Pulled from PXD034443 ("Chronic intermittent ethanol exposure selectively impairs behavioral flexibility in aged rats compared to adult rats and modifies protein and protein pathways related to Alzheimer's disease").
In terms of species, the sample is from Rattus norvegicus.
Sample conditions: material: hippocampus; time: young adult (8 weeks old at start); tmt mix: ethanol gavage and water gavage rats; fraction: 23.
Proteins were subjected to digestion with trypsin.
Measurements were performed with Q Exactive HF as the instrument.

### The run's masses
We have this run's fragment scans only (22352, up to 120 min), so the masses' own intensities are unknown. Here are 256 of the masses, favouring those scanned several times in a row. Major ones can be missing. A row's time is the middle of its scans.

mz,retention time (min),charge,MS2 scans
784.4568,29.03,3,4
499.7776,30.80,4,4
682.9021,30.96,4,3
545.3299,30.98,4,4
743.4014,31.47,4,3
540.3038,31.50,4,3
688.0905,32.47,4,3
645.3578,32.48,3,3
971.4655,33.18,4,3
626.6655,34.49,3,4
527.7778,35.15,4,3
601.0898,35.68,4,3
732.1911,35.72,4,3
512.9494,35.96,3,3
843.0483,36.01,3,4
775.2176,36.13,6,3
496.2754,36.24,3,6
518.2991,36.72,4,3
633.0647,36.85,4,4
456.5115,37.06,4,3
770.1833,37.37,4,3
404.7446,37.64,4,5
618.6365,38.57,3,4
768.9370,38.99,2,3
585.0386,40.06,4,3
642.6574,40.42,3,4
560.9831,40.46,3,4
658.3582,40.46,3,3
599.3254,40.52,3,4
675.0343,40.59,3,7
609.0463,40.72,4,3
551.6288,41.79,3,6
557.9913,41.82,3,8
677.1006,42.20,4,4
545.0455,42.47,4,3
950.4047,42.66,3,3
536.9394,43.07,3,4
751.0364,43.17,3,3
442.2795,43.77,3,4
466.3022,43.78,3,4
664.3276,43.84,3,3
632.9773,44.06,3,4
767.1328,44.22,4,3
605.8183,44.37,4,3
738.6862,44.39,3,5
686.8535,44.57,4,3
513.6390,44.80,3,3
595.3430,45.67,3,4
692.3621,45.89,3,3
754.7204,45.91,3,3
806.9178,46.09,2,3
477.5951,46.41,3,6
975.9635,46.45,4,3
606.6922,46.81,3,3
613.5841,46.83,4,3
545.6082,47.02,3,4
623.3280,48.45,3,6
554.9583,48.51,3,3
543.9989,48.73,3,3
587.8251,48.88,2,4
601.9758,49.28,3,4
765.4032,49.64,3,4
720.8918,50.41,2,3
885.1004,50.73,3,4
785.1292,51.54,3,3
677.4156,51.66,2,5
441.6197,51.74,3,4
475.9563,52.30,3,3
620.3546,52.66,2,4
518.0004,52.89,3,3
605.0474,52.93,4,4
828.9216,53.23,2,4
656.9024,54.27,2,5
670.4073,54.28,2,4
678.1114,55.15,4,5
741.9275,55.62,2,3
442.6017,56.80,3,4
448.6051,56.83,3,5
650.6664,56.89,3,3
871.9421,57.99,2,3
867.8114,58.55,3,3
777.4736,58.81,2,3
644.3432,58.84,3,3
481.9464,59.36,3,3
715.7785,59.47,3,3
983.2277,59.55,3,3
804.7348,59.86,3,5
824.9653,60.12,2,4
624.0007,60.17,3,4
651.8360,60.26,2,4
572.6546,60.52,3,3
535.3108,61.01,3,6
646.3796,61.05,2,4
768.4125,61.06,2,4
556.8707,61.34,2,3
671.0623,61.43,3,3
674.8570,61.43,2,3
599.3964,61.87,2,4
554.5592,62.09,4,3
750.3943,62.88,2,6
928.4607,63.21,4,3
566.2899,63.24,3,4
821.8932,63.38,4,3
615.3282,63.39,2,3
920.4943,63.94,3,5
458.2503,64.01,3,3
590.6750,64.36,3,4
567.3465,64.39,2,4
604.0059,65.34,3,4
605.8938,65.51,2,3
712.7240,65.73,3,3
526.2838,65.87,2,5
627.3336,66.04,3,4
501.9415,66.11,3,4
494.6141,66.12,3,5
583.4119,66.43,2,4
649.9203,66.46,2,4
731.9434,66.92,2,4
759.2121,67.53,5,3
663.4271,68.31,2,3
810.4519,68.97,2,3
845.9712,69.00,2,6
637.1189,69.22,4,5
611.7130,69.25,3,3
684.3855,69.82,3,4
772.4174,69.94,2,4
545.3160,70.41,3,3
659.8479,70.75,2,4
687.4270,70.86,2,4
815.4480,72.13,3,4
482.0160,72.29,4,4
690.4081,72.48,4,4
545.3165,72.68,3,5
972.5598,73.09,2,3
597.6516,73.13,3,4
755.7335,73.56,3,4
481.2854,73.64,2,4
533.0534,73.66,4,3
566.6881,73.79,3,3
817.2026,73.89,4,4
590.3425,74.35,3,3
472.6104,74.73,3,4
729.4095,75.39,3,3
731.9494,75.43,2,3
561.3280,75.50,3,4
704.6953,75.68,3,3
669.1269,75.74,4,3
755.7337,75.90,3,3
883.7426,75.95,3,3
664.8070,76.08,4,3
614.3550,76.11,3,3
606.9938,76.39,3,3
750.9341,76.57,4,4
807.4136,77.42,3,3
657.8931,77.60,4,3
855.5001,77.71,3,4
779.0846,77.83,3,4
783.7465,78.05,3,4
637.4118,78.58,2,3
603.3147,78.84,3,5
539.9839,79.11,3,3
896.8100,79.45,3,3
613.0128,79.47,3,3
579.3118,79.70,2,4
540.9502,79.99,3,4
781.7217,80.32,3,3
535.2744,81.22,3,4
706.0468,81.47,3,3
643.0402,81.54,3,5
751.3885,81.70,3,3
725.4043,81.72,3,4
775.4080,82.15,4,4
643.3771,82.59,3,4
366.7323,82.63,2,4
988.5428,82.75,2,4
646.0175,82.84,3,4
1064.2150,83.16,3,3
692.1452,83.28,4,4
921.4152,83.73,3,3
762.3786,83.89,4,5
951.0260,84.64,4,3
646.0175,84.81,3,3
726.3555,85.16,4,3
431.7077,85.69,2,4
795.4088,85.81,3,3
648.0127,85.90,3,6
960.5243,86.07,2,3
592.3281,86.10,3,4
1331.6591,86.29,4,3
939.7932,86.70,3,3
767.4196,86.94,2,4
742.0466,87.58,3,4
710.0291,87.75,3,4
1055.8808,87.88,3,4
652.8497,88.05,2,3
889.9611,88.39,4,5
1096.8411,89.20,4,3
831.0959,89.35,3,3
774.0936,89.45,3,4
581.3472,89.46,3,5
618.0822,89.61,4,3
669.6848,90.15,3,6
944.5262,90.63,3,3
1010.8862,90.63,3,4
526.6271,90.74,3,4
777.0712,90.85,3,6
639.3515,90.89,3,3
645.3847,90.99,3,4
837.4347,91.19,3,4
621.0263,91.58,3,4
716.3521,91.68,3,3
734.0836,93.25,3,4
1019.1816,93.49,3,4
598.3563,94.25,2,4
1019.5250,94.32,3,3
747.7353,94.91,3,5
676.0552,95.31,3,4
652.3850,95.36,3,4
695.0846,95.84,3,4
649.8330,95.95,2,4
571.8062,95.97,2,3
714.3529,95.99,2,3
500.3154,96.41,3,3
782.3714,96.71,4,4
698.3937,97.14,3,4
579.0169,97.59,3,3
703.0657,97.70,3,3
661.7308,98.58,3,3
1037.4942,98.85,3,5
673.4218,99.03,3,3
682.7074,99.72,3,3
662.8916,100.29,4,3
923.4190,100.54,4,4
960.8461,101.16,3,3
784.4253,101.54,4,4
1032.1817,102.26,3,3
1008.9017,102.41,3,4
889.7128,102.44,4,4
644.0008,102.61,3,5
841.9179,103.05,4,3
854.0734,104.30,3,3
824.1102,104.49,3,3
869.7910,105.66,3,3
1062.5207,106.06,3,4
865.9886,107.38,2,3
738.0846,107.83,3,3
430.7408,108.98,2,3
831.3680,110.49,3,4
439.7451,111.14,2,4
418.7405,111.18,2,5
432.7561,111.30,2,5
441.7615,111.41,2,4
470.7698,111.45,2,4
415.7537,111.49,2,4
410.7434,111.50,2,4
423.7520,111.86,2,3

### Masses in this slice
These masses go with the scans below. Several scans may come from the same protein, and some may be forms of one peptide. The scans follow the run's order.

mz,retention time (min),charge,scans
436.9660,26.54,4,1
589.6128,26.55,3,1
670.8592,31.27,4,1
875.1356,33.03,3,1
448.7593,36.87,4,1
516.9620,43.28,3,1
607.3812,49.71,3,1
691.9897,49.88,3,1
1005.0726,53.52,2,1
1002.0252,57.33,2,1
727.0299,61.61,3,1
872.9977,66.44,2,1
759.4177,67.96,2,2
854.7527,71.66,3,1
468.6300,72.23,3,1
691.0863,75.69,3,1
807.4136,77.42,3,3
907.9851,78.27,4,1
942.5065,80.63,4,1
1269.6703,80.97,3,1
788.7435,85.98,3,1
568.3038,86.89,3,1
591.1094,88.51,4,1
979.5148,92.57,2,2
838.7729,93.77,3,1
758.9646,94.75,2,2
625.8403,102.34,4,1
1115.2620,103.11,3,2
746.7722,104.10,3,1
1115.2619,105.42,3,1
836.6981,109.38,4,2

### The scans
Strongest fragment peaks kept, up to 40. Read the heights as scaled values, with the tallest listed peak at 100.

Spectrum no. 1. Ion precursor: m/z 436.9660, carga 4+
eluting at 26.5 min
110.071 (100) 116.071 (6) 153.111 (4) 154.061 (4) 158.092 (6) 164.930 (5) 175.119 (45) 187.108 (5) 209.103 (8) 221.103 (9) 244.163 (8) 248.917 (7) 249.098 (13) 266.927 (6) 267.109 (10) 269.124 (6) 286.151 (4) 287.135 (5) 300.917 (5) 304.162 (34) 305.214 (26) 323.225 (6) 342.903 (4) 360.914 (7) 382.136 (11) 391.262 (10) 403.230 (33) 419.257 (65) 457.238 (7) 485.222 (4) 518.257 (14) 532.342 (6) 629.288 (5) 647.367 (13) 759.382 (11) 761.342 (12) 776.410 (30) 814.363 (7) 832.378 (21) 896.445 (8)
Marked peaks: {"175.119": "y1", "304.162": "y2", "403.230": "y3", "518.257": "y4", "761.342": "y6", "832.378": "y7", "485.222": "y8^2", "419.257": "b1", "532.342": "b2", "647.367": "b3", "776.410": "b4", "457.238": "b5^2", "158.092": "y1-NH3", "286.151": "y2-H2O", "287.135": "y2-NH3", "629.288": "y5-H2O", "814.363": "y7-H2O", "759.382": "b4-NH3", "896.445": "b5-NH3", "391.262": "a1", "209.103": "int. HA", "249.098": "int. EH-H2O", "267.109": "int. EH", "382.136": "int. DEH", "110.071": "imm. H", "305.214": "whole tag"}
Match: [+304.2071]-NIDEHANEDVER, 99%
Protein: small monomeric GTPase (Rab10, M0R717)

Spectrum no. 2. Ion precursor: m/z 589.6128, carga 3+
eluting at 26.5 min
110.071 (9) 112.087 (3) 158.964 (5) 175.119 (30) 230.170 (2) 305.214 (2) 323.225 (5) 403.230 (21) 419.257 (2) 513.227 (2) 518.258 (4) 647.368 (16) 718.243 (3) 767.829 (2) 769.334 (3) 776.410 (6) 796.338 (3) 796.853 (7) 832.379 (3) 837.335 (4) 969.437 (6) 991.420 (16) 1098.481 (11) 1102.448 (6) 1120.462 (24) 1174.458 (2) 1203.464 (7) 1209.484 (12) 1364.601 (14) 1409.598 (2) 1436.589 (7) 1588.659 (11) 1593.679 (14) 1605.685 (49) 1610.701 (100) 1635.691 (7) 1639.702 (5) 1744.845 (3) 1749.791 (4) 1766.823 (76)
Against scan 1, the neutral mass is about 21.98 Da heavier. Shared peaks include that scan's b1, b3, y1, y3, y4 and y7.
Marked peaks: {"175.119": "y1", "403.230": "y3", "518.258": "y4", "832.379": "y7", "969.437": "y8", "1120.462": "y9", "419.257": "b1", "647.368": "b3", "1364.601": "b9", "796.853": "b11^2", "1102.448": "y9-H2O", "1766.823": "parent", "110.071": "imm. H", "112.087": "imm. R-NH3", "305.214": "whole tag"}
Match: [+304.2071]-NIDEHANEDVER, carrying a sodium ion in place of a proton (+21.982 Da) at an undetermined site, 90%
Protein: small monomeric GTPase (Rab10, M0R717)

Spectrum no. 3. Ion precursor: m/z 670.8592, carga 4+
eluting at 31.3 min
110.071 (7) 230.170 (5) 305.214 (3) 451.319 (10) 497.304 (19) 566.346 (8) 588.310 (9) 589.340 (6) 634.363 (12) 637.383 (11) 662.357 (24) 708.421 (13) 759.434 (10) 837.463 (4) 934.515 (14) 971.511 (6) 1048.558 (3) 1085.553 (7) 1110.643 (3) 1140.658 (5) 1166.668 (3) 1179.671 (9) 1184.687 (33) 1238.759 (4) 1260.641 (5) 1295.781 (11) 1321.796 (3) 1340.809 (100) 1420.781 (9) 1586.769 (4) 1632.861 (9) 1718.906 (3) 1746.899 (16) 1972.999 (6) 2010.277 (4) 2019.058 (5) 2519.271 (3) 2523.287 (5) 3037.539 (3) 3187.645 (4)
Marked peaks: {"451.319": "y1", "566.346": "y2", "637.383": "y3", "708.421": "y4", "837.463": "y5", "934.515": "y6", "1048.558": "y7", "1260.641": "y9", "2019.058": "y13", "662.357": "b2", "1420.781": "b6", "1632.861": "b8", "1746.899": "b9", "1972.999": "b11", "634.363": "a2", "1718.906": "a9", "759.434": "int. PDK[+304.2071]N", "971.511": "int. PDK[+304.2071]NPD", "110.071": "imm. H", "305.214": "whole tag"}
Match: [+304.2071]-YH[+57.0215]PDK[+304.2071]NPDNPEAADK[+304.2071], 75% or none of these, 25%
Protein: DnaJ homolog subfamily C member 5 (Dnajc5, P60905), if the peptide is right

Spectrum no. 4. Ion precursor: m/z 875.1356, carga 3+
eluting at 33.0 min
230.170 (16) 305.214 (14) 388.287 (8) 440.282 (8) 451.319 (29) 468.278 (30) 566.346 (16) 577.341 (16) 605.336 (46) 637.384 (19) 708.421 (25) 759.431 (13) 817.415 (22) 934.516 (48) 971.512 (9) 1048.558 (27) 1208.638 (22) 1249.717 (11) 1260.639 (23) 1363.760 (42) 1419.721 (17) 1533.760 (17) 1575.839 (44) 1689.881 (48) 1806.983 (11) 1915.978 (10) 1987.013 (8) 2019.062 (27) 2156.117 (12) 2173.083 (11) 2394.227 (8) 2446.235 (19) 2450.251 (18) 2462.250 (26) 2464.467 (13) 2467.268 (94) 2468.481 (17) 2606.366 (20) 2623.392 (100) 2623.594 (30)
Marked peaks: {"451.319": "y1", "566.346": "y2", "637.384": "y3", "708.421": "y4", "934.516": "y6", "1048.558": "y7", "1260.639": "y9", "1806.983": "y11", "2019.062": "y13", "2156.117": "y14", "468.278": "b1", "605.336": "b2", "817.415": "b4", "1249.717": "b5", "1363.760": "b6", "1575.839": "b8", "1689.881": "b9", "1915.978": "b11", "1987.013": "b12", "2173.083": "b14", "440.282": "a1", "577.341": "a2", "2623.392": "parent", "759.431": "int. PDK[+304.2071]N", "971.512": "int. PDK[+304.2071]NPD", "305.214": "whole tag"}
Match: [+304.2071]-YHPDK[+304.2071]NPDNPEAADK[+304.2071], 99%
Protein: DnaJ homolog subfamily C member 5 (Dnajc5, P60905)

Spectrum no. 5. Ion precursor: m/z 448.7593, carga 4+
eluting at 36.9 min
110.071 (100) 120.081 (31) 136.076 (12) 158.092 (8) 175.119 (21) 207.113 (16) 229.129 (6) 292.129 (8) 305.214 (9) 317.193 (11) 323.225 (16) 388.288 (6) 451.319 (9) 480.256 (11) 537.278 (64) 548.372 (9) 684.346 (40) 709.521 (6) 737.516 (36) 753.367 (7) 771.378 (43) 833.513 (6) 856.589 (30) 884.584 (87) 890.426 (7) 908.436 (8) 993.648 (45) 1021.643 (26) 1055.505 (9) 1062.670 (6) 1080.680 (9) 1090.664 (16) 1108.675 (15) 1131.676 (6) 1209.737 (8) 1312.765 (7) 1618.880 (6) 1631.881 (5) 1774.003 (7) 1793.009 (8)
Marked peaks: {"175.119": "y1", "317.193": "y3", "480.256": "y4", "537.278": "y5", "684.346": "y6", "771.378": "y7", "908.436": "y8", "1055.505": "y9", "737.516": "b1", "884.584": "b2", "1021.643": "b3", "1108.675": "b4", "1312.765": "b6", "158.092": "y1-NH3", "229.129": "y2-NH3", "753.367": "y7-H2O", "890.426": "y8-H2O", "1090.664": "b4-H2O", "709.521": "a1", "856.589": "a2", "993.648": "a3", "1080.680": "a4", "292.129": "int. SFG", "110.071": "imm. H", "120.081": "imm. F", "136.076": "imm. Y", "305.214": "whole tag"}
Match: [+304.2071]-K[+304.2071]FHSFGYAAR, 99%
Protein: Heat shock 70 kDa protein 12A (Hspa12a, A0A8I6A691)

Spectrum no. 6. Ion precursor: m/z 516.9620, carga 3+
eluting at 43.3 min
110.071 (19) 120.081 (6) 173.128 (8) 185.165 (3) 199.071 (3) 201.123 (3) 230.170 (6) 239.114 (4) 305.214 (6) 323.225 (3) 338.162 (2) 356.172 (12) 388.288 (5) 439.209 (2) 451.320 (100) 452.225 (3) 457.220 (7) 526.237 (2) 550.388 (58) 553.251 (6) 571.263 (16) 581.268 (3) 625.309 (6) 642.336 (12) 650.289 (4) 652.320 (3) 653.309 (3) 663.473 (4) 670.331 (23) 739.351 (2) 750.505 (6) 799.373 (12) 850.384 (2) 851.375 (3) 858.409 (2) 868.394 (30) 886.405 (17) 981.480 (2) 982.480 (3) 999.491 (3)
Marked peaks: {"451.320": "y1", "550.388": "y2", "663.473": "y3", "750.505": "y4", "356.172": "b3", "457.220": "b4", "571.263": "b5", "670.331": "b6", "799.373": "b7", "886.405": "b8", "999.491": "b9", "338.162": "b3-H2O", "439.209": "b4-H2O", "553.251": "b5-H2O", "652.320": "b6-H2O", "653.309": "b6-NH3", "868.394": "b8-H2O", "981.480": "b9-H2O", "642.336": "a6", "858.409": "a8", "173.128": "int. SL-CO", "201.123": "int. SL", "239.114": "int. HT", "452.225": "int. HTNV", "110.071": "imm. H", "120.081": "imm. F", "305.214": "whole tag"}
Match: FAHTNVESLVK[+304.2071], 99%
Protein: Protein disulfide-isomerase A3 (Pdia3, P11598)

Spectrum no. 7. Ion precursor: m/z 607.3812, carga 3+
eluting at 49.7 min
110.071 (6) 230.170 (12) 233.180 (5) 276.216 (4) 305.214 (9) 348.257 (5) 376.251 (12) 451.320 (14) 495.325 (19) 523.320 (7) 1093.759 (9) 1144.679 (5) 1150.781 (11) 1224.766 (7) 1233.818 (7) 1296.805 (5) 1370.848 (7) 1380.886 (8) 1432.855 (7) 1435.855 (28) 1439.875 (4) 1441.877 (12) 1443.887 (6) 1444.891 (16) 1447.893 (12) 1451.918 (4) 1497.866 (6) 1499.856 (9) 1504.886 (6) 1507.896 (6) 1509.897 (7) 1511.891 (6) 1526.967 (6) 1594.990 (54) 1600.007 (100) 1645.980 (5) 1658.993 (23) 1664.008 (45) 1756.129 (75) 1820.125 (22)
Marked peaks: {"451.320": "y1", "1093.759": "y4", "1150.781": "y5", "1444.891": "y7", "376.251": "b1", "523.320": "b2", "1233.818": "y6-CH4SO", "1380.886": "y7-CH4SO", "348.257": "a1", "495.325": "a2", "1820.125": "parent", "305.214": "whole tag"}
Match: [+304.2071]-AFM[+15.9949]GPLK[+304.2071]K[+304.2071], 99%
Protein: Large ribosomal subunit protein uL3 (Rpl3, P21531)

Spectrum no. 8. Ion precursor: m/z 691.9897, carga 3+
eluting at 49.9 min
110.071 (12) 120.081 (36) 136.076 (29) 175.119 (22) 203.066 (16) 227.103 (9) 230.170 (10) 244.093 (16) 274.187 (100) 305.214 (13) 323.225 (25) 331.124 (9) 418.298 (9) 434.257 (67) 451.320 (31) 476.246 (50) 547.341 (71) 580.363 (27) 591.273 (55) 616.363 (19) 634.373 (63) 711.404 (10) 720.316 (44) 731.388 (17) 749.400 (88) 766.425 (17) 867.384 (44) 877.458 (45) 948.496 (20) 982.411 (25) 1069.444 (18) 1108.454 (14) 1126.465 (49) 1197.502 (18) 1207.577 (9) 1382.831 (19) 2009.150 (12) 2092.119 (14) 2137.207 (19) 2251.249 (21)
Marked peaks: {"175.119": "y1", "274.187": "y2", "476.246": "y4", "591.273": "y5", "720.316": "y6", "867.384": "y7", "982.411": "y8", "1069.444": "y9", "1126.465": "y10", "1197.502": "y11", "434.257": "b1", "547.341": "b2", "634.373": "b3", "749.400": "b4", "877.458": "b5", "948.496": "b6", "1207.577": "b9", "1108.454": "y10-H2O", "616.363": "b3-H2O", "731.388": "b4-H2O", "203.066": "int. SD", "244.093": "int. DQ", "331.124": "int. SDQ", "120.081": "imm. F", "305.214": "whole tag"}
Match: [+304.2071]-ELSDQAGSDFEN[+0.9840]SDVR, 99%
Protein: Heat shock 70 kDa protein 12A (Hspa12a, A0A8I6A691)

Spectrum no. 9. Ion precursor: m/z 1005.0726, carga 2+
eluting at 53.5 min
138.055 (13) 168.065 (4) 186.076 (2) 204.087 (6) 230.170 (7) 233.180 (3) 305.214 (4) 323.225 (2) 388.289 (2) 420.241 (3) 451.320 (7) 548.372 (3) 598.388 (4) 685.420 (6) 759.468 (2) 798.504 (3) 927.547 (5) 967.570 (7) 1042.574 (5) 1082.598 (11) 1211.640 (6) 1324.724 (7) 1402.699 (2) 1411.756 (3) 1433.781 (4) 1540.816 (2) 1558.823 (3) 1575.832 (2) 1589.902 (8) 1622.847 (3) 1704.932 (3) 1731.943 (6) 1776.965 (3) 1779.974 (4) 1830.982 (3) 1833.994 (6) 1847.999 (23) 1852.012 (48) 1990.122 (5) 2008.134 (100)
Marked peaks: {"451.320": "y1", "598.388": "y2", "685.420": "y3", "798.504": "y4", "927.547": "y5", "1042.574": "y6", "1589.902": "y8", "420.241": "b1", "967.570": "b3", "1082.598": "b4", "1211.640": "b5", "1324.724": "b6", "1411.756": "b7", "1558.823": "b8", "1540.816": "b8-H2O", "305.214": "whole tag"}
Match: [+304.2071]-DK[+304.2071]DDELSFK[+304.2071], 99%
Protein: Abl interactor 1 (Abi1, Q9QZM5)

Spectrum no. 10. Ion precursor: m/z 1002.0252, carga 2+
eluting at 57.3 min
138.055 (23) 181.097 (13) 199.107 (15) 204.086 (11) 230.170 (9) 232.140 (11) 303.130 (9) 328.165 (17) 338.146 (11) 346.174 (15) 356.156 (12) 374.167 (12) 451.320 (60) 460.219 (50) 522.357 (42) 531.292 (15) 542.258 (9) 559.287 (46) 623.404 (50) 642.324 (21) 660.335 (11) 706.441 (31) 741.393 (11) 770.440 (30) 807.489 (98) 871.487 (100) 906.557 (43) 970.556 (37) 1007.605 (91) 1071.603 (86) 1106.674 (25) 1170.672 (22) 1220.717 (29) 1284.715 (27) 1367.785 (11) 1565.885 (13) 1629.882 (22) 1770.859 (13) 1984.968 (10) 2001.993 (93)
Marked peaks: {"451.320": "y1", "522.357": "y2", "623.404": "y3", "770.440": "y4", "871.487": "y5", "970.556": "y6", "1071.603": "y7", "1170.672": "y8", "1284.715": "y9", "1629.882": "y12", "303.130": "b4", "374.167": "b5", "706.441": "y4-CH4SO", "807.489": "y5-CH4SO", "906.557": "y6-CH4SO", "1007.605": "y7-CH4SO", "1106.674": "y8-CH4SO", "1220.717": "y9-CH4SO", "1367.785": "y10-CH4SO", "1565.885": "y12-CH4SO", "356.156": "b5-H2O", "346.174": "a5", "181.097": "int. PT-H2O", "199.107": "int. PT", "460.219": "int. PTFN", "559.287": "int. PTFNV", "660.335": "int. PTFNVT"}
Match: STGGAPTFNVTVTM[+15.9949]TAK[+304.2071], 99%
Protein: Profilin-1 (Pfn1, P62963)

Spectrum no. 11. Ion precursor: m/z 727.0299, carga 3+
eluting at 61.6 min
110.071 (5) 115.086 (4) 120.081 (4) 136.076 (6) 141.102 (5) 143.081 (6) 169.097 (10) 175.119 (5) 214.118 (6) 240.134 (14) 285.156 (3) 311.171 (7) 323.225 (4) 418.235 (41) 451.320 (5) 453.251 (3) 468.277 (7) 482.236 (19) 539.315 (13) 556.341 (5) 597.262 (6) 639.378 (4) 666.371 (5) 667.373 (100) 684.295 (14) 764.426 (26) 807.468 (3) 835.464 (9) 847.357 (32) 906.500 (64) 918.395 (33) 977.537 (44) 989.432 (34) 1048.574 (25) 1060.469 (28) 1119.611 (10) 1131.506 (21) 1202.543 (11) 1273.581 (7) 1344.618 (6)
Marked peaks: {"175.119": "y1", "482.236": "y4", "597.262": "y5", "684.295": "y6", "847.357": "y7", "918.395": "y8", "989.432": "y9", "1060.469": "y10", "1131.506": "y11", "1202.543": "y12", "1273.581": "y13", "1344.618": "y14", "468.277": "b1", "539.315": "b2", "667.373": "b3", "764.426": "b4", "835.464": "b5", "906.500": "b6", "977.537": "b7", "1048.574": "b8", "1119.611": "b9", "639.378": "a3", "807.468": "a5", "115.086": "int. AA-CO", "141.102": "int. PA-CO", "143.081": "int. AA", "169.097": "int. PA", "214.118": "int. AAA", "240.134": "int. PAA", "285.156": "int. AAAA", "311.171": "int. PAAA", "136.076": "imm. Y"}
Match: [+304.2071]-YAQPAAAAAAAAYSDSYGR, 99%
Protein: RNA binding protein fox-1 homolog (Rbfox3, A6HL63)

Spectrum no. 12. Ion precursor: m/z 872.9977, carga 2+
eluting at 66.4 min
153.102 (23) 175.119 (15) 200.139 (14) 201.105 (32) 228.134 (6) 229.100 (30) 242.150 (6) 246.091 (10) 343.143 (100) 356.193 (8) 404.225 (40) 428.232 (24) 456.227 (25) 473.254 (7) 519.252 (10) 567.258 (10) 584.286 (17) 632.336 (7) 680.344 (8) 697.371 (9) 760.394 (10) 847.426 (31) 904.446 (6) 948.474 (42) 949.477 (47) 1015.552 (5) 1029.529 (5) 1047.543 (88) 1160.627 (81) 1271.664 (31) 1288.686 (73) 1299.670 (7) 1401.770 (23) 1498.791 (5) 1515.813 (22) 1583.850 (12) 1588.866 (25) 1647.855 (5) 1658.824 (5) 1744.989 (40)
Marked peaks: {"175.119": "y1", "1744.989": "parent"}
Match: [+304.2071]-ALEIAQNNLEVAR, 60% or [+304.2071]-ASSAEGTMK[+304.2071]VR, 10% or none of these, 30%
Protein: E3 ubiquitin-protein ligase CBL-B (Cblb, Q8K4S7), if the peptide is right

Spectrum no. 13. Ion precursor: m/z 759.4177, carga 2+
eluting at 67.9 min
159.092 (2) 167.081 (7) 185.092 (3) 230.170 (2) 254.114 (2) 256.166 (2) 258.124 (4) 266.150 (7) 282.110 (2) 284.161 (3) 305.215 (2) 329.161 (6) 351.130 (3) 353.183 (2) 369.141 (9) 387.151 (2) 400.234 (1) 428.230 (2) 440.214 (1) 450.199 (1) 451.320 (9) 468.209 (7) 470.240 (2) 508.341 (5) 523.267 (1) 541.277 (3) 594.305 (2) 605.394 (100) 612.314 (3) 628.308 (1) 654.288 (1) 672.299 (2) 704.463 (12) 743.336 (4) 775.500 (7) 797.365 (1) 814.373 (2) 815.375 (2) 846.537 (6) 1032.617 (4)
Marked peaks: {"451.320": "y1", "508.341": "y2", "605.394": "y3", "704.463": "y4", "775.500": "y5", "846.537": "y6", "1032.617": "y7", "387.151": "b4", "672.299": "b6", "743.336": "b7", "814.373": "b8", "282.110": "b3-H2O", "369.141": "b4-H2O", "468.209": "b5-H2O", "654.288": "b6-H2O", "167.081": "int. SP-H2O", "185.092": "int. SP", "258.124": "int. WA", "266.150": "int. PSV-H2O", "284.161": "int. PSV", "329.161": "int. WAA", "428.230": "int. VWAA", "470.240": "int. PSVW", "541.277": "int. PSVWA", "612.314": "int. PSVWAA", "159.092": "imm. W", "305.215": "whole tag"}
Match: DSPSVWAAVPGK[+304.2071], 99%
Protein: Profilin-1 (Pfn1, P62963)

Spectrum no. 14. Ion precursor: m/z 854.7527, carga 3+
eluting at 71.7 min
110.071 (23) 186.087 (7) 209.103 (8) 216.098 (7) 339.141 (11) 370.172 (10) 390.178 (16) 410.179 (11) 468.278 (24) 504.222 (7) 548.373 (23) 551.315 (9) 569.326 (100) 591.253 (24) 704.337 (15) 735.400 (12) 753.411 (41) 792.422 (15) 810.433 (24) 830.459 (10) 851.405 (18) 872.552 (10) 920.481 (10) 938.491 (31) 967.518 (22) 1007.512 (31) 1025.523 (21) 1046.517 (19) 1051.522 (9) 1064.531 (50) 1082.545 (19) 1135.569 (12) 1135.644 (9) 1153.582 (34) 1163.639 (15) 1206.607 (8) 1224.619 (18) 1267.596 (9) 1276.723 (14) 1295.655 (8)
Marked peaks: {"390.178": "y3", "504.222": "y4", "591.253": "y5", "704.337": "y6", "851.405": "y7", "1051.522": "y9", "1267.596": "y11", "468.278": "b1", "569.326": "b2", "753.411": "b4", "810.433": "b5", "938.491": "b6", "1025.523": "b7", "1082.545": "b8", "1153.582": "b9", "1224.619": "b10", "1295.655": "b11", "551.315": "b2-H2O", "735.400": "b4-H2O", "792.422": "b5-H2O", "920.481": "b6-H2O", "1007.512": "b7-H2O", "1064.531": "b8-H2O", "1135.569": "b9-H2O", "1206.607": "b10-H2O", "186.087": "int. GQ", "209.103": "int. HA", "216.098": "int. QS", "339.141": "int. SNH", "370.172": "int. PSGQ", "410.179": "int. SNHA", "110.071": "imm. H"}
Match: [+304.2071]-YTPSGQSGAAASESLFISNHAY, 99%
Protein: Fructose-bisphosphate aldolase A (Aldoa, P05065)
Probably mixed in: [+304.2071]-VAPEEHPVLLTEAPLNPK[+304.2071], 3+, precursor 854.83. Ions: y2 548.373, b5 830.459, y5 872.552, b6 967.518, b8 1163.639, b9 1276.723

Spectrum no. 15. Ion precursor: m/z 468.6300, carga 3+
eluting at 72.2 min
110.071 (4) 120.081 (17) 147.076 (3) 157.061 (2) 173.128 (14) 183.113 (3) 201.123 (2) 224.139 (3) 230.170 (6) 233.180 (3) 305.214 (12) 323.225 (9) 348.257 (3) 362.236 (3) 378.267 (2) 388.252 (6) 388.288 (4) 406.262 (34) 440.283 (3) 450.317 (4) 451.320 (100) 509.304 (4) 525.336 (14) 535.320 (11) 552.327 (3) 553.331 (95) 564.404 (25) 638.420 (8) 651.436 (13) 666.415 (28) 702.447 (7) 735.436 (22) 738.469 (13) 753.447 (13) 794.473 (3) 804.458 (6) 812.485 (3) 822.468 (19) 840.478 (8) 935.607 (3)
Marked peaks: {"451.320": "y1", "564.404": "y2", "651.436": "y3", "738.469": "y4", "406.262": "b1", "553.331": "b2", "666.415": "b3", "753.447": "b4", "840.478": "b5", "535.320": "b2-H2O", "735.436": "b4-H2O", "822.468": "b5-H2O", "378.267": "a1", "525.336": "a2", "638.420": "a3", "812.485": "a5", "173.128": "int. LS-CO", "183.113": "int. LS-H2O", "201.123": "int. LS", "120.081": "imm. F", "305.214": "whole tag"}
Match: [+304.2071]-TFLSSLK[+304.2071], 99%
Protein: CKLF-like MARVEL transmembrane domain containing 5 (Cmtm5, D3ZQ46)

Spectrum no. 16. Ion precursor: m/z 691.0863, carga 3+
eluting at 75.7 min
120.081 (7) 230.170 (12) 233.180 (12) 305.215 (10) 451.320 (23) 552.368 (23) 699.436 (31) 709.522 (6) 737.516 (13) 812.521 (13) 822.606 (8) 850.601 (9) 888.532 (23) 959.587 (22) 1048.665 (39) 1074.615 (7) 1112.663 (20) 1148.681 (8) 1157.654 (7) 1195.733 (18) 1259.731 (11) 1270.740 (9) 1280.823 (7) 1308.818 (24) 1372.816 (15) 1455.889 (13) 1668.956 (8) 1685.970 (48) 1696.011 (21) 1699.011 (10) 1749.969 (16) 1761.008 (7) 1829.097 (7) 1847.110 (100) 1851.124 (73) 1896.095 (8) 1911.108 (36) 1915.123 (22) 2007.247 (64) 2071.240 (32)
Marked peaks: {"451.320": "y1", "552.368": "y2", "699.436": "y3", "812.521": "y4", "959.587": "y5", "1074.615": "y6", "737.516": "b1", "850.601": "b2", "1112.663": "b4", "1259.731": "b5", "1372.816": "b6", "1157.654": "y7-CH4SO", "1270.740": "y8-CH4SO", "1048.665": "b4-CH4SO", "1195.733": "b5-CH4SO", "1308.818": "b6-CH4SO", "1455.889": "b7-CH4SO", "709.522": "a1", "822.606": "a2", "2071.240": "parent", "120.081": "imm. F", "305.215": "whole tag"}
Match: [+304.2071]-K[+304.2071]LM[+15.9949]DFLFTK[+304.2071], 99%
Protein: Sodium-driven chloride bicarbonate exchanger (Slc4a10, Q80ZA5)

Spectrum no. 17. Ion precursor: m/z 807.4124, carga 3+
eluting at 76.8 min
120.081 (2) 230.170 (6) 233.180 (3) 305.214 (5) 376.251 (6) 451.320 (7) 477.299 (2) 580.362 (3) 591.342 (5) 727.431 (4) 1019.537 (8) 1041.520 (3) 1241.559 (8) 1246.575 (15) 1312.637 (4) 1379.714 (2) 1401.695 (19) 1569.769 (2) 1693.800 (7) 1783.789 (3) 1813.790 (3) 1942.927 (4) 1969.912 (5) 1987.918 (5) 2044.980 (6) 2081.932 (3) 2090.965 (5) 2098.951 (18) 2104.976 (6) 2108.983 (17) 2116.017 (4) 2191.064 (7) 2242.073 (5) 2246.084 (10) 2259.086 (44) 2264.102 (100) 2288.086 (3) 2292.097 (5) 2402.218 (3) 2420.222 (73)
Marked peaks: {"451.320": "y1", "580.362": "y2", "727.431": "y3", "1019.537": "y5", "1312.637": "y8", "1569.769": "y11", "2044.980": "y16", "376.251": "b1", "477.299": "b2", "591.342": "b4", "1401.695": "b12", "1693.800": "b14", "1969.912": "b16", "2420.222": "parent", "120.081": "imm. F", "305.214": "whole tag"}
Match: [+304.2071]-ATGGPYGSLGVDYEFEK[+304.2071] plus a sodium ion in place of a proton (+21.982 Da), site not determined, 90%
Protein: Heat shock 70 kDa protein 12A (Hspa12a, A0A8I6A691)

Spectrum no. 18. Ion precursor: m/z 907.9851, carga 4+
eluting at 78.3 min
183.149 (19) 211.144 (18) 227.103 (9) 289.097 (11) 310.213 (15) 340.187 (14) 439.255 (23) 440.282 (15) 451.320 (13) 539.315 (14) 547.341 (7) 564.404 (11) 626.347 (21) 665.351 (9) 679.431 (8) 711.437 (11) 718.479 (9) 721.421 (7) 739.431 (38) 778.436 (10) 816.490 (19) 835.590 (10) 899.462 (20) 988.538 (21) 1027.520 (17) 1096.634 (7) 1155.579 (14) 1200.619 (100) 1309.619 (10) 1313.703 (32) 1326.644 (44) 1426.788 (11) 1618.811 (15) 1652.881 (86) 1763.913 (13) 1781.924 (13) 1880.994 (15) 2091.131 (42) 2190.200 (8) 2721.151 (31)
Marked peaks: {"451.320": "y1", "564.404": "y2", "679.431": "y3", "816.490": "y4", "988.538": "y6", "1200.619": "y8", "1313.703": "y9", "1426.788": "y10", "1652.881": "y12", "1781.924": "y13", "1880.994": "y14", "2091.131": "y16", "2190.200": "y17", "539.315": "b2", "626.347": "b3", "739.431": "b4", "899.462": "b5", "1027.520": "b6", "1155.579": "b7", "1326.644": "b9", "1763.913": "y13-H2O", "721.421": "b4-H2O", "1309.619": "b9-NH3", "1618.811": "b12-NH3", "440.282": "a1", "711.437": "a4", "183.149": "int. PI-CO", "211.144": "int. PI", "227.103": "int. EP", "289.097": "int. C[+57.0215]Q", "310.213": "int. IVP", "340.187": "int. PEI", "439.255": "int. PIVE", "665.351": "int. PIVEPE"}
Match: [+304.2071]-YASIC[+57.0215]QQNGIVPIVEPEILPDGDHDLK[+304.2071], 99%
Protein: Fructose-bisphosphate aldolase A (Aldoa, P05065) (or a close relative)

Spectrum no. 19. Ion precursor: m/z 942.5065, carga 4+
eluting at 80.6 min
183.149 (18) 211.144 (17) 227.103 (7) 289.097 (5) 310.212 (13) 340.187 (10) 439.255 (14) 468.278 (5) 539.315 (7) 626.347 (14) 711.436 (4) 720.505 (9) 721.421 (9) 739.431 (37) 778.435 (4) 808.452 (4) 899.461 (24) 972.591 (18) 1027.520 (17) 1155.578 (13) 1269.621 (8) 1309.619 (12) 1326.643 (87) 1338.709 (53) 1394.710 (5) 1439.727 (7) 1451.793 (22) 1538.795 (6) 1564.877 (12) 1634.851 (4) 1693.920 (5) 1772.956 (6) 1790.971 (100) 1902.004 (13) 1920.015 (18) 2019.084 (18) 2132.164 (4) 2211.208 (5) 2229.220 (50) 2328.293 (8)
Marked peaks: {"720.505": "y3", "972.591": "y5", "1338.709": "y9", "1451.793": "y10", "1564.877": "y11", "1693.920": "y12", "1790.971": "y13", "1920.015": "y14", "2019.084": "y15", "2132.164": "y16", "2229.220": "y17", "2328.293": "y18", "468.278": "b1", "539.315": "b2", "626.347": "b3", "739.431": "b4", "899.461": "b5", "1027.520": "b6", "1155.578": "b7", "1269.621": "b8", "1326.643": "b9", "1439.727": "b10", "1538.795": "b11", "1772.956": "y13-H2O", "1902.004": "y14-H2O", "2211.208": "y17-H2O", "721.421": "b4-H2O", "1309.619": "b9-NH3", "711.436": "a4", "183.149": "int. PI-CO", "211.144": "int. PI", "227.103": "int. EP", "289.097": "int. C[+57.0215]Q", "310.212": "int. IVP", "340.187": "int. PEI", "439.255": "int. PIVE"}
Match: [+304.2071]-YASIC[+57.0215]QQNGIVPIVEPEILPD[-18.0106]GDHDLK[+304.2071]R, 45% or [+304.2071]-YASIC[+57.0215]QQNGIVPIVEPEILPDGD[-18.0106]HDLK[+304.2071]R, 45% or none of these, 10%
Protein: Fructose-bisphosphate aldolase A (Aldoa, P05065) (or a close relative)

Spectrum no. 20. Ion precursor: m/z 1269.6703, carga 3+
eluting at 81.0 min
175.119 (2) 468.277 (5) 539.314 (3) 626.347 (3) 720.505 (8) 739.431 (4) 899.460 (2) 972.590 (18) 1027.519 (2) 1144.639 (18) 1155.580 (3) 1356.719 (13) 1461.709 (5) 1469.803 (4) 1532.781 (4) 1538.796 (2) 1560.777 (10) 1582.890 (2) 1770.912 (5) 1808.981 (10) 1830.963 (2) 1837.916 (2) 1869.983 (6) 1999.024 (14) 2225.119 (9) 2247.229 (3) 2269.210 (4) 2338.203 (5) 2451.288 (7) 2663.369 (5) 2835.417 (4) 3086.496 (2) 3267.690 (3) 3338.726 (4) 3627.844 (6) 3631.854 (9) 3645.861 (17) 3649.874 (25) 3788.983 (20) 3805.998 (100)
Marked peaks: -
Match: no reliable match

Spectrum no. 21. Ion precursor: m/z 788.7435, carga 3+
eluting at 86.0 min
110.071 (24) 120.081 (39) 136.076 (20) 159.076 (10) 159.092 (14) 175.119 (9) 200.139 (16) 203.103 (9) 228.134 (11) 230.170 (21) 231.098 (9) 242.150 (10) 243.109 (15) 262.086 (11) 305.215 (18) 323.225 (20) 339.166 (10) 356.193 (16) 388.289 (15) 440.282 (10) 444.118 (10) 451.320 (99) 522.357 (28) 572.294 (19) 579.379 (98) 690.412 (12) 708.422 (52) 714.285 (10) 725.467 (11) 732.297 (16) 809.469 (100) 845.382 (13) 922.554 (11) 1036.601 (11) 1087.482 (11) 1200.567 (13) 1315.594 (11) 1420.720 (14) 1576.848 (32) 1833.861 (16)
Marked peaks: {"451.320": "y1", "522.357": "y2", "579.379": "y3", "708.422": "y4", "809.469": "y5", "922.554": "y6", "1036.601": "y7", "159.076": "b2", "732.297": "b7", "845.382": "b8", "1087.482": "b10", "1200.567": "b11", "690.412": "y4-H2O", "714.285": "b7-H2O", "200.139": "int. NL-CO", "203.103": "int. TE-CO", "228.134": "int. NL", "231.098": "int. TE", "242.150": "int. LQ", "243.109": "int. QN", "356.193": "int. LQN", "305.215": "whole tag"}
Match: SAQGC[+57.0215]DLLQNLQNITEGAK[+304.2071], 99%
Protein: Nocturnin (Noct, Q9ET55)

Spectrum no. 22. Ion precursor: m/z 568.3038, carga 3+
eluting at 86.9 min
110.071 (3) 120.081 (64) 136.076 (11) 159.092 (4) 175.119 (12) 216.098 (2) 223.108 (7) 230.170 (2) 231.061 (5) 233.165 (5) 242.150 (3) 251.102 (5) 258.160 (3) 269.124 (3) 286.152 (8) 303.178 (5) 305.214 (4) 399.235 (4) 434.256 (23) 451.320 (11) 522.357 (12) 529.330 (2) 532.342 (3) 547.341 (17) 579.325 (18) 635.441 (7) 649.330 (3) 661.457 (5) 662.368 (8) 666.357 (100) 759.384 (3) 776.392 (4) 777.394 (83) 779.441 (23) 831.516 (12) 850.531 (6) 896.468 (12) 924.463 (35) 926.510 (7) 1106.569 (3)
Marked peaks: {"175.119": "y1", "303.178": "y2", "579.325": "y4", "666.357": "y5", "779.441": "y6", "926.510": "y7", "434.256": "b1", "547.341": "b2", "662.368": "b3", "777.394": "b4", "924.463": "b5", "286.152": "y2-NH3", "399.235": "y3-NH3", "649.330": "y5-NH3", "529.330": "b2-H2O", "759.384": "b4-H2O", "1106.569": "b7-H2O", "896.468": "a5", "223.108": "int. SY-CO", "231.061": "int. N[+0.9840]D", "242.150": "int. LQ", "251.102": "int. SY", "120.081": "imm. F", "136.076": "imm. Y", "305.214": "whole tag"}
Match: [+304.2071]-ELN[+0.9840]DFISYLQR, 99%
Protein: Protein disulfide-isomerase A3 (Pdia3, P11598)

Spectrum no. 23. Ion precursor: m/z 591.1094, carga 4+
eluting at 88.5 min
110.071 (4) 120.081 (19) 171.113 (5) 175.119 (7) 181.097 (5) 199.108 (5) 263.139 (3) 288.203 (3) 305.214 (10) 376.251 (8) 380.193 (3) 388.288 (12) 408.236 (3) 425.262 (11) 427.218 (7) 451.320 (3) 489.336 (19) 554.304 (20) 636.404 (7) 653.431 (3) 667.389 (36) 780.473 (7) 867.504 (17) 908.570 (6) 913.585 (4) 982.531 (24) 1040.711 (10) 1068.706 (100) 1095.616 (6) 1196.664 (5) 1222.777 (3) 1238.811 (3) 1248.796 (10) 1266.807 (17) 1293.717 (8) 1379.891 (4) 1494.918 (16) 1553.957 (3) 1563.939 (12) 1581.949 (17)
Marked peaks: {"175.119": "y1", "288.203": "y2", "425.262": "y3", "554.304": "y4", "667.389": "y5", "780.473": "y6", "867.504": "y7", "982.531": "y8", "1095.616": "y9", "1196.664": "y10", "1293.717": "y11", "376.251": "b1", "489.336": "b2", "636.404": "b3", "1068.706": "b4", "1266.807": "b6", "1379.891": "b7", "1494.918": "b8", "1581.949": "b9", "408.236": "y3-NH3", "1248.796": "b6-H2O", "1563.939": "b9-H2O", "1040.711": "a4", "1238.811": "a6", "1553.957": "a9", "171.113": "int. PT-CO", "181.097": "int. PT-H2O", "199.108": "int. PT", "380.193": "int. IEH", "427.218": "int. PTID", "110.071": "imm. H", "120.081": "imm. F", "305.214": "whole tag"}
Match: [+304.2071]-ALFK[+304.2071]PTIDSIIEHLR, 99%
Protein: Heat shock 70 kDa protein 12A (Hspa12a, A0A8I6A691)

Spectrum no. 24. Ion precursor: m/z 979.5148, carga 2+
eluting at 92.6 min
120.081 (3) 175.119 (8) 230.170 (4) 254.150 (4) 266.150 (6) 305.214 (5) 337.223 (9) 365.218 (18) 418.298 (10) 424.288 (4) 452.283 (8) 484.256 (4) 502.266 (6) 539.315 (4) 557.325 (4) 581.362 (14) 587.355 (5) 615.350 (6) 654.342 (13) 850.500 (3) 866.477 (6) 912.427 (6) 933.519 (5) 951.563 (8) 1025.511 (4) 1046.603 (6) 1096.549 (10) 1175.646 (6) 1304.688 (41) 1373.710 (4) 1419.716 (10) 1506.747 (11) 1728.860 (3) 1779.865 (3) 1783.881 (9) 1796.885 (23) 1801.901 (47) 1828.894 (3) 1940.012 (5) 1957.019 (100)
Marked peaks: {"175.119": "y1", "933.519": "y9", "1046.603": "y10", "1175.646": "y11", "1304.688": "y12", "1419.716": "y13", "1506.747": "y14", "452.283": "b1", "539.315": "b2", "654.342": "b3", "912.427": "b5", "1025.511": "b6", "1096.549": "b7", "424.288": "a1", "120.081": "imm. F", "305.214": "whole tag"}
Match: [+304.2071]-FSN[+0.9840]EEIAMATVTALR, 99%
Protein: Fructose-bisphosphate aldolase A (Aldoa, P05065)

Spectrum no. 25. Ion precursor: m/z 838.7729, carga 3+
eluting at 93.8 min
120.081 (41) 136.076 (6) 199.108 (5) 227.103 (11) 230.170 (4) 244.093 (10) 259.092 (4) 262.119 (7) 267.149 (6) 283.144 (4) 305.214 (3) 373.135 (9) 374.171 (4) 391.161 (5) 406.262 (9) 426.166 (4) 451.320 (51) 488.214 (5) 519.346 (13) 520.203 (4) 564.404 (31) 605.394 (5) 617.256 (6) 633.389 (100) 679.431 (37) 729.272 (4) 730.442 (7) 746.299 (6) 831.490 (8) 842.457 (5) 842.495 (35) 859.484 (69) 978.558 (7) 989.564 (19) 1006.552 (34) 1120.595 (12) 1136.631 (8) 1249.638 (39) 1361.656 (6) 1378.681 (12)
Marked peaks: {"451.320": "y1", "564.404": "y2", "679.431": "y3", "842.495": "y4", "989.564": "y5", "1136.631": "y6", "406.262": "b1", "519.346": "b2", "633.389": "b3", "730.442": "b4", "859.484": "b5", "1006.552": "b6", "1120.595": "b7", "1249.638": "b8", "1378.681": "b9", "842.457": "b5-NH3", "1361.656": "b9-NH3", "605.394": "a3", "831.490": "a5", "978.558": "a6", "199.108": "int. PE-CO", "227.103": "int. PE", "244.093": "int. NE", "259.092": "int. EE", "262.119": "int. FN", "373.135": "int. NEE", "374.171": "int. PEF", "391.161": "int. EFN", "426.166": "int. FYD", "488.214": "int. NPEF", "520.203": "int. EFNE", "617.256": "int. PEFNE", "746.299": "int. PEFNEE", "120.081": "imm. F", "136.076": "imm. Y", "305.214": "whole tag"}
Match: [+304.2071]-TLNPEFNEEFFYDIK[+304.2071], 99%
Protein: Rabphilin-3A (Rph3a, P47709)

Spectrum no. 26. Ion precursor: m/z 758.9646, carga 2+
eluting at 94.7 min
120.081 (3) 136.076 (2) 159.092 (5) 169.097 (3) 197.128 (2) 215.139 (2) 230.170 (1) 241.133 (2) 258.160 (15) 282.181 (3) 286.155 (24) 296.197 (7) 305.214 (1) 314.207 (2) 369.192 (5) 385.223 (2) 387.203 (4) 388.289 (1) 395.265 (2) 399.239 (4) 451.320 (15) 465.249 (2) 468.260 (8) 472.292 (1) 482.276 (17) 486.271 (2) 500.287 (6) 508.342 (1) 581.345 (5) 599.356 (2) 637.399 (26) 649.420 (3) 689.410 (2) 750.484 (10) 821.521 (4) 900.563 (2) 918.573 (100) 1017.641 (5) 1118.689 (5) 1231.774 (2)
Marked peaks: {"451.320": "y1", "637.399": "y2", "750.484": "y3", "821.521": "y4", "918.573": "y5", "1017.641": "y6", "1118.689": "y7", "1231.774": "y8", "286.155": "b2", "399.239": "b3", "500.287": "b4", "599.356": "b5", "482.276": "b4-H2O", "581.345": "b5-H2O", "258.160": "a2", "472.292": "a4", "169.097": "int. PA", "197.128": "int. VP", "215.139": "int. IT", "282.181": "int. PAI", "296.197": "int. VIT-H2O", "314.207": "int. VIT", "468.260": "int. PAIW", "159.092": "imm. W", "305.214": "whole tag"}
Match: WVITVPAIWK[+304.2071], 80% or WVLTVPAIWK[+304.2071], 20%
Protein: Heat shock 70 kDa protein 12A (Hspa12a, A0A8I6A691)

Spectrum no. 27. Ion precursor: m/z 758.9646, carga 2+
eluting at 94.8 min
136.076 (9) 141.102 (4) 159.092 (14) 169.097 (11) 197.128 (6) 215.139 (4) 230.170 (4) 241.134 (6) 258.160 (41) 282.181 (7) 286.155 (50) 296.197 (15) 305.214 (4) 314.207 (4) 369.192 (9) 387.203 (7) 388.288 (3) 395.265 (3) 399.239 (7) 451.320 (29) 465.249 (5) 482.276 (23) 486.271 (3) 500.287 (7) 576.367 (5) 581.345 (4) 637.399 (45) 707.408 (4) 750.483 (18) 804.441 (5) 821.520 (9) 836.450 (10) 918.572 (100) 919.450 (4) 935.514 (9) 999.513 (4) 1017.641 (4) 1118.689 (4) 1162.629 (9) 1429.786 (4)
Marked peaks: {"451.320": "y1", "637.399": "y2", "750.483": "y3", "821.520": "y4", "918.572": "y5", "1017.641": "y6", "1118.689": "y7", "286.155": "b2", "399.239": "b3", "500.287": "b4", "482.276": "b4-H2O", "581.345": "b5-H2O", "258.160": "a2", "141.102": "int. PA-CO", "169.097": "int. PA", "197.128": "int. VP", "215.139": "int. IT", "282.181": "int. PAI", "296.197": "int. VIT-H2O", "314.207": "int. VIT", "159.092": "imm. W", "305.214": "whole tag"}
Match: WVITVPAIWK[+304.2071], 80% or WVLTVPAIWK[+304.2071], 20%
Protein: Heat shock 70 kDa protein 12A (Hspa12a, A0A8I6A691)

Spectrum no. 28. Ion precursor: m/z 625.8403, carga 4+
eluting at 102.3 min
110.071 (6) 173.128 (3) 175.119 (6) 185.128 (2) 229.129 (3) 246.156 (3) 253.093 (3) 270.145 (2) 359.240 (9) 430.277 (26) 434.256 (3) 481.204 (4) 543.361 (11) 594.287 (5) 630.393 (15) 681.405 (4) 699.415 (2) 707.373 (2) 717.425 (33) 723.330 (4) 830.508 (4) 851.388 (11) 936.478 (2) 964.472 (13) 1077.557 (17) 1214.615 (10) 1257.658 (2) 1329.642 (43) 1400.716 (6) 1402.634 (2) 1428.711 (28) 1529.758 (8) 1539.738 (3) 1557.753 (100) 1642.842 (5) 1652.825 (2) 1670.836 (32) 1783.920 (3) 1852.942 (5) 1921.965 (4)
Marked peaks: {"175.119": "y1", "246.156": "y2", "359.240": "y3", "430.277": "y4", "543.361": "y5", "630.393": "y6", "717.425": "y7", "830.508": "y8", "434.256": "b1", "594.287": "b2", "723.330": "b3", "851.388": "b4", "964.472": "b5", "1077.557": "b6", "1214.615": "b7", "1329.642": "b8", "1428.711": "b9", "1557.753": "b10", "1670.836": "b11", "1783.920": "b12", "229.129": "y2-NH3", "699.415": "y7-H2O", "1539.738": "b10-H2O", "1652.825": "b11-H2O", "1852.942": "b13-H2O", "936.478": "a5", "1400.716": "a9", "1529.758": "a10", "1642.842": "a11", "185.128": "int. LA", "253.093": "int. HD", "481.204": "int. HDVE", "110.071": "imm. H"}
Match: [+304.2071]-EC[+57.0215]EQILHDVELLSSLALAR, 99%
Protein: Alpha-mannosidase 2C1 (Man2c1, P21139)

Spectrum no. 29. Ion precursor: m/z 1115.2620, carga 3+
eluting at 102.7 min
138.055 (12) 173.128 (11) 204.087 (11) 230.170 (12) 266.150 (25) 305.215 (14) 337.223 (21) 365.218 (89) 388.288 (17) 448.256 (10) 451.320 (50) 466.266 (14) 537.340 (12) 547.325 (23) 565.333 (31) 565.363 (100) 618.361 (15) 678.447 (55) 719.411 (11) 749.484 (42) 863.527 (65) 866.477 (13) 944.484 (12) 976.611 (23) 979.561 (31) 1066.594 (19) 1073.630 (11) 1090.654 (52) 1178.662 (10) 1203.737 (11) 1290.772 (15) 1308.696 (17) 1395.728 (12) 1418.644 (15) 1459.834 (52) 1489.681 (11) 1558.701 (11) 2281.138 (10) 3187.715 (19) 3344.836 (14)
Marked peaks: {"451.320": "y1", "565.363": "y2", "678.447": "y3", "749.484": "y4", "863.527": "y5", "976.611": "y6", "1090.654": "y7", "1203.737": "y8", "1290.772": "y9", "466.266": "b5", "565.333": "b6", "719.411": "b8", "1066.594": "b11", "1073.630": "y7-NH3", "448.256": "b5-H2O", "547.325": "b6-H2O", "173.128": "a2", "537.340": "a6", "266.150": "int. PPA", "365.218": "int. VPPA", "305.215": "whole tag"}
Match: TVPPAVPGVTFLSGGQSEEEASINLNAINK[+304.2071], 90%
Protein: Fructose-bisphosphate aldolase A (Aldoa, P05065)

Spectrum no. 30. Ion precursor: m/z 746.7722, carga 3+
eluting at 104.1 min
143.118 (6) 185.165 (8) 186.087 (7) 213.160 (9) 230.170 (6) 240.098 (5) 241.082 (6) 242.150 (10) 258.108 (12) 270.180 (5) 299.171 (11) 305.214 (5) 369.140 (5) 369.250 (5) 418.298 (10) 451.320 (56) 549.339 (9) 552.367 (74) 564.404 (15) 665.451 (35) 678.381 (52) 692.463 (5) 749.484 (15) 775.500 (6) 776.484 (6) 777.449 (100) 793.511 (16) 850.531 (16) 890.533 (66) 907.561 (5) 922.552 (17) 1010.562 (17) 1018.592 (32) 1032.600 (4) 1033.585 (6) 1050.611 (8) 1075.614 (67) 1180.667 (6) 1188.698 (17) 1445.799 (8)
Marked peaks: {"451.320": "y1", "552.367": "y2", "665.451": "y3", "793.511": "y4", "922.552": "y5", "1050.611": "y6", "418.298": "b1", "549.339": "b2", "678.381": "b3", "777.449": "b4", "890.533": "b5", "1018.592": "b6", "1075.614": "b7", "1188.698": "b8", "1445.799": "b10", "775.500": "y4-H2O", "776.484": "y4-NH3", "1032.600": "y6-H2O", "1033.585": "y6-NH3", "185.165": "int. VL-CO", "186.087": "int. QG", "213.160": "int. VL", "240.098": "int. QE-H2O", "242.150": "int. LQ", "258.108": "int. QE", "299.171": "int. LQG", "305.214": "whole tag"}
Match: [+304.2071]-LMEVLQGLQEQLTK[+304.2071], 99%
Protein: Bridge-like lipid transfer protein family member 3A (Bltp3a, A0A8I5ZTR4)

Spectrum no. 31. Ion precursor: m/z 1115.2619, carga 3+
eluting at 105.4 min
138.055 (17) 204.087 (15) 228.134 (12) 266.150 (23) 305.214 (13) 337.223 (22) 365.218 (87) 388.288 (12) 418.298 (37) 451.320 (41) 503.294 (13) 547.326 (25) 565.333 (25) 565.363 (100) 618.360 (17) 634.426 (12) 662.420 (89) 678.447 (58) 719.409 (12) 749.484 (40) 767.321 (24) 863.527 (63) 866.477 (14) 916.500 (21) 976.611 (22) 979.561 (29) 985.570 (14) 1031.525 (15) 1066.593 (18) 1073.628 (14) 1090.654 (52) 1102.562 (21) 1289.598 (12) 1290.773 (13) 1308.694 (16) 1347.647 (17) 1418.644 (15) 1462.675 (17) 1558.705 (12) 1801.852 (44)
Same precursor as scan 29, but 3 min later. Shared peaks include scan 29's y1, y2, y3, y4, y5, y6, y7 and y9.
Marked peaks: {"451.320": "y1", "565.363": "y2", "678.447": "y3", "749.484": "y4", "863.527": "y5", "976.611": "y6", "1090.654": "y7", "1290.773": "y9", "565.333": "b6", "719.409": "b8", "1066.593": "b11", "1073.628": "y7-NH3", "547.326": "b6-H2O", "228.134": "int. IN", "266.150": "int. PPA", "365.218": "int. VPPA", "305.214": "whole tag"}
Match: TVPPAVPGVTFLSGGQSEEEASINLNAINK[+304.2071], 90%
Protein: Fructose-bisphosphate aldolase A (Aldoa, P05065)

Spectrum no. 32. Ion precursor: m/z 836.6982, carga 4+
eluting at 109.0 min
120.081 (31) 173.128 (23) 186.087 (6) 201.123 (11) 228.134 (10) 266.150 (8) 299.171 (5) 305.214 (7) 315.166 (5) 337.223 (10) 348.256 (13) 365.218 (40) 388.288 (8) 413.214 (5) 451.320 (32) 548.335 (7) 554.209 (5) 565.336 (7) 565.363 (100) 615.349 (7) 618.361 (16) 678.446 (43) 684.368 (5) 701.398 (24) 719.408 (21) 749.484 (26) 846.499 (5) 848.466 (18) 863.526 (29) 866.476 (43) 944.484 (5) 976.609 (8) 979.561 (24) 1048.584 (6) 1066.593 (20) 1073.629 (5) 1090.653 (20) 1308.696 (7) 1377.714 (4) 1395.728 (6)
The same neutral mass as scan 31, at another charge, but 4 min later. The peaks in common include that scan's b11, y1, y2, y3, y4, y5, y6 and y7.
Marked peaks: {"451.320": "y1", "565.363": "y2", "678.446": "y3", "749.484": "y4", "863.526": "y5", "976.609": "y6", "1090.653": "y7", "201.123": "b2", "565.336": "b6", "719.408": "b8", "1066.593": "b11", "548.335": "y2-NH3", "846.499": "y5-NH3", "1073.629": "y7-NH3", "701.398": "b8-H2O", "1048.584": "b11-H2O", "173.128": "a2", "186.087": "int. GQ", "228.134": "int. IN", "266.150": "int. PPA", "299.171": "int. LNA", "315.166": "int. SIN", "365.218": "int. VPPA", "413.214": "int. NLNA", "615.349": "int. PGVTFL", "120.081": "imm. F", "305.214": "whole tag"}
Match: TVPPAVPGVTFLSGGQSEEEASINLNAINK[+304.2071], 90%
Protein: Fructose-bisphosphate aldolase A (Aldoa, P05065)

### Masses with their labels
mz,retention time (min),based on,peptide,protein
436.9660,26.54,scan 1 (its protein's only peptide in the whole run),[+304.2071]-NIDEHANEDVER,Rab10 (rests on one peptide)
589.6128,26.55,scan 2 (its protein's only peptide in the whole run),"[+304.2071]-NIDEHANEDVER, carrying a sodium ion in place of a proton (+21.982 Da) at an undetermined site",Rab10 (rests on one peptide)
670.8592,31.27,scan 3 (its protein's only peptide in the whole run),[+304.2071]-YH[+57.0215]PDK[+304.2071]NPDNPEAADK[+304.2071] (uncertain),"Dnajc5, if the peptide is right (rests on one peptide)"
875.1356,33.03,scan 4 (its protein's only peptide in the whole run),[+304.2071]-YHPDK[+304.2071]NPDNPEAADK[+304.2071],Dnajc5 (rests on one peptide)
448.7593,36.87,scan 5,[+304.2071]-K[+304.2071]FHSFGYAAR,Hspa12a
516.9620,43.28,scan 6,FAHTNVESLVK[+304.2071],Pdia3
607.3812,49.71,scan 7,[+304.2071]-AFM[+15.9949]GPLK[+304.2071]K[+304.2071],Rpl3
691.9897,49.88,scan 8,[+304.2071]-ELSDQAGSDFEN[+0.9840]SDVR,Hspa12a
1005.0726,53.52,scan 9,[+304.2071]-DK[+304.2071]DDELSFK[+304.2071],Abi1
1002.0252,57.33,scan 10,STGGAPTFNVTVTM[+15.9949]TAK[+304.2071],Pfn1
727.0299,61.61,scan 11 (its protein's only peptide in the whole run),[+304.2071]-YAQPAAAAAAAAYSDSYGR,Rbfox3 (rests on one peptide)
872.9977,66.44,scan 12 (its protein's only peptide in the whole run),[+304.2071]-ALEIAQNNLEVAR (uncertain),"Cblb, if the peptide is right (rests on one peptide)"
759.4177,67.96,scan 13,DSPSVWAAVPGK[+304.2071],Pfn1
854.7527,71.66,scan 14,[+304.2071]-YTPSGQSGAAASESLFISNHAY,Aldoa
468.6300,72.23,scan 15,[+304.2071]-TFLSSLK[+304.2071],Cmtm5
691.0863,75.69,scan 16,[+304.2071]-K[+304.2071]LM[+15.9949]DFLFTK[+304.2071],Slc4a10
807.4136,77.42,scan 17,[+304.2071]-ATGGPYGSLGVDYEFEK[+304.2071] + a sodium ion in place of a proton (+21.982 Da) (site open),Hspa12a
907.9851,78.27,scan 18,[+304.2071]-YASIC[+57.0215]QQNGIVPIVEPEILPDGDHDLK[+304.2071],Aldoa (or a close relative)
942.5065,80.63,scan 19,[+304.2071]-YASIC[+57.0215]QQNGIVPIVEPEILPD[-18.0106]GDHDLK[+304.2071]R (site uncertain),Aldoa (or a close relative)
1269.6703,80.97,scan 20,unknown,-
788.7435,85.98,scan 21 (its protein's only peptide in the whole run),SAQGC[+57.0215]DLLQNLQNITEGAK[+304.2071],Noct (rests on one peptide)
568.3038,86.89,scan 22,[+304.2071]-ELN[+0.9840]DFISYLQR,Pdia3
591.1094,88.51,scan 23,[+304.2071]-ALFK[+304.2071]PTIDSIIEHLR,Hspa12a
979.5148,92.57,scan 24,[+304.2071]-FSN[+0.9840]EEIAMATVTALR,Aldoa
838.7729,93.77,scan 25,[+304.2071]-TLNPEFNEEFFYDIK[+304.2071],Rph3a
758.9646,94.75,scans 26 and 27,WVITVPAIWK[+304.2071] (I or L uncertain),Hspa12a
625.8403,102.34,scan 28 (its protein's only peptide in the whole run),[+304.2071]-EC[+57.0215]EQILHDVELLSSLALAR,Man2c1 (rests on one peptide)
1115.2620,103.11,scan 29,TVPPAVPGVTFLSGGQSEEEASINLNAINK[+304.2071],Aldoa
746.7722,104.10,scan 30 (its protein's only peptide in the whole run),[+304.2071]-LMEVLQGLQEQLTK[+304.2071],Bltp3a (rests on one peptide)
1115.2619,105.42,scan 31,TVPPAVPGVTFLSGGQSEEEASINLNAINK[+304.2071],Aldoa
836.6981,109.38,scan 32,TVPPAVPGVTFLSGGQSEEEASINLNAINK[+304.2071],Aldoa

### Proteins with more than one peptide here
- Scans 5, 8, 17, 23, 26 and 27: 5 peptides of Heat shock 70 kDa protein 12A (Hspa12a, A0A8I6A691). These scans cover residues 126-135, 199-224, 357-373 and 466-480 of its 691 residues.
- Scans 6 and 22: 2 peptides of Protein disulfide-isomerase A3 (Pdia3, P11598). These scans cover residues 184-194 and 472-482 of its 505 residues.
- Scans 10 and 13: 2 peptides of Profilin-1 (Pfn1, P62963). These scans cover residues 27-38 and 92-108 of its 140 residues.
- Scans 14, 18, 19, 24, 29, 31 and 32: 5 peptides of Fructose-bisphosphate aldolase A (Aldoa, P05065). These scans cover residues 174-201, 244-258, 260-289 and 343-364 of its 364 residues. 2 of the peptides could also come from a close relative.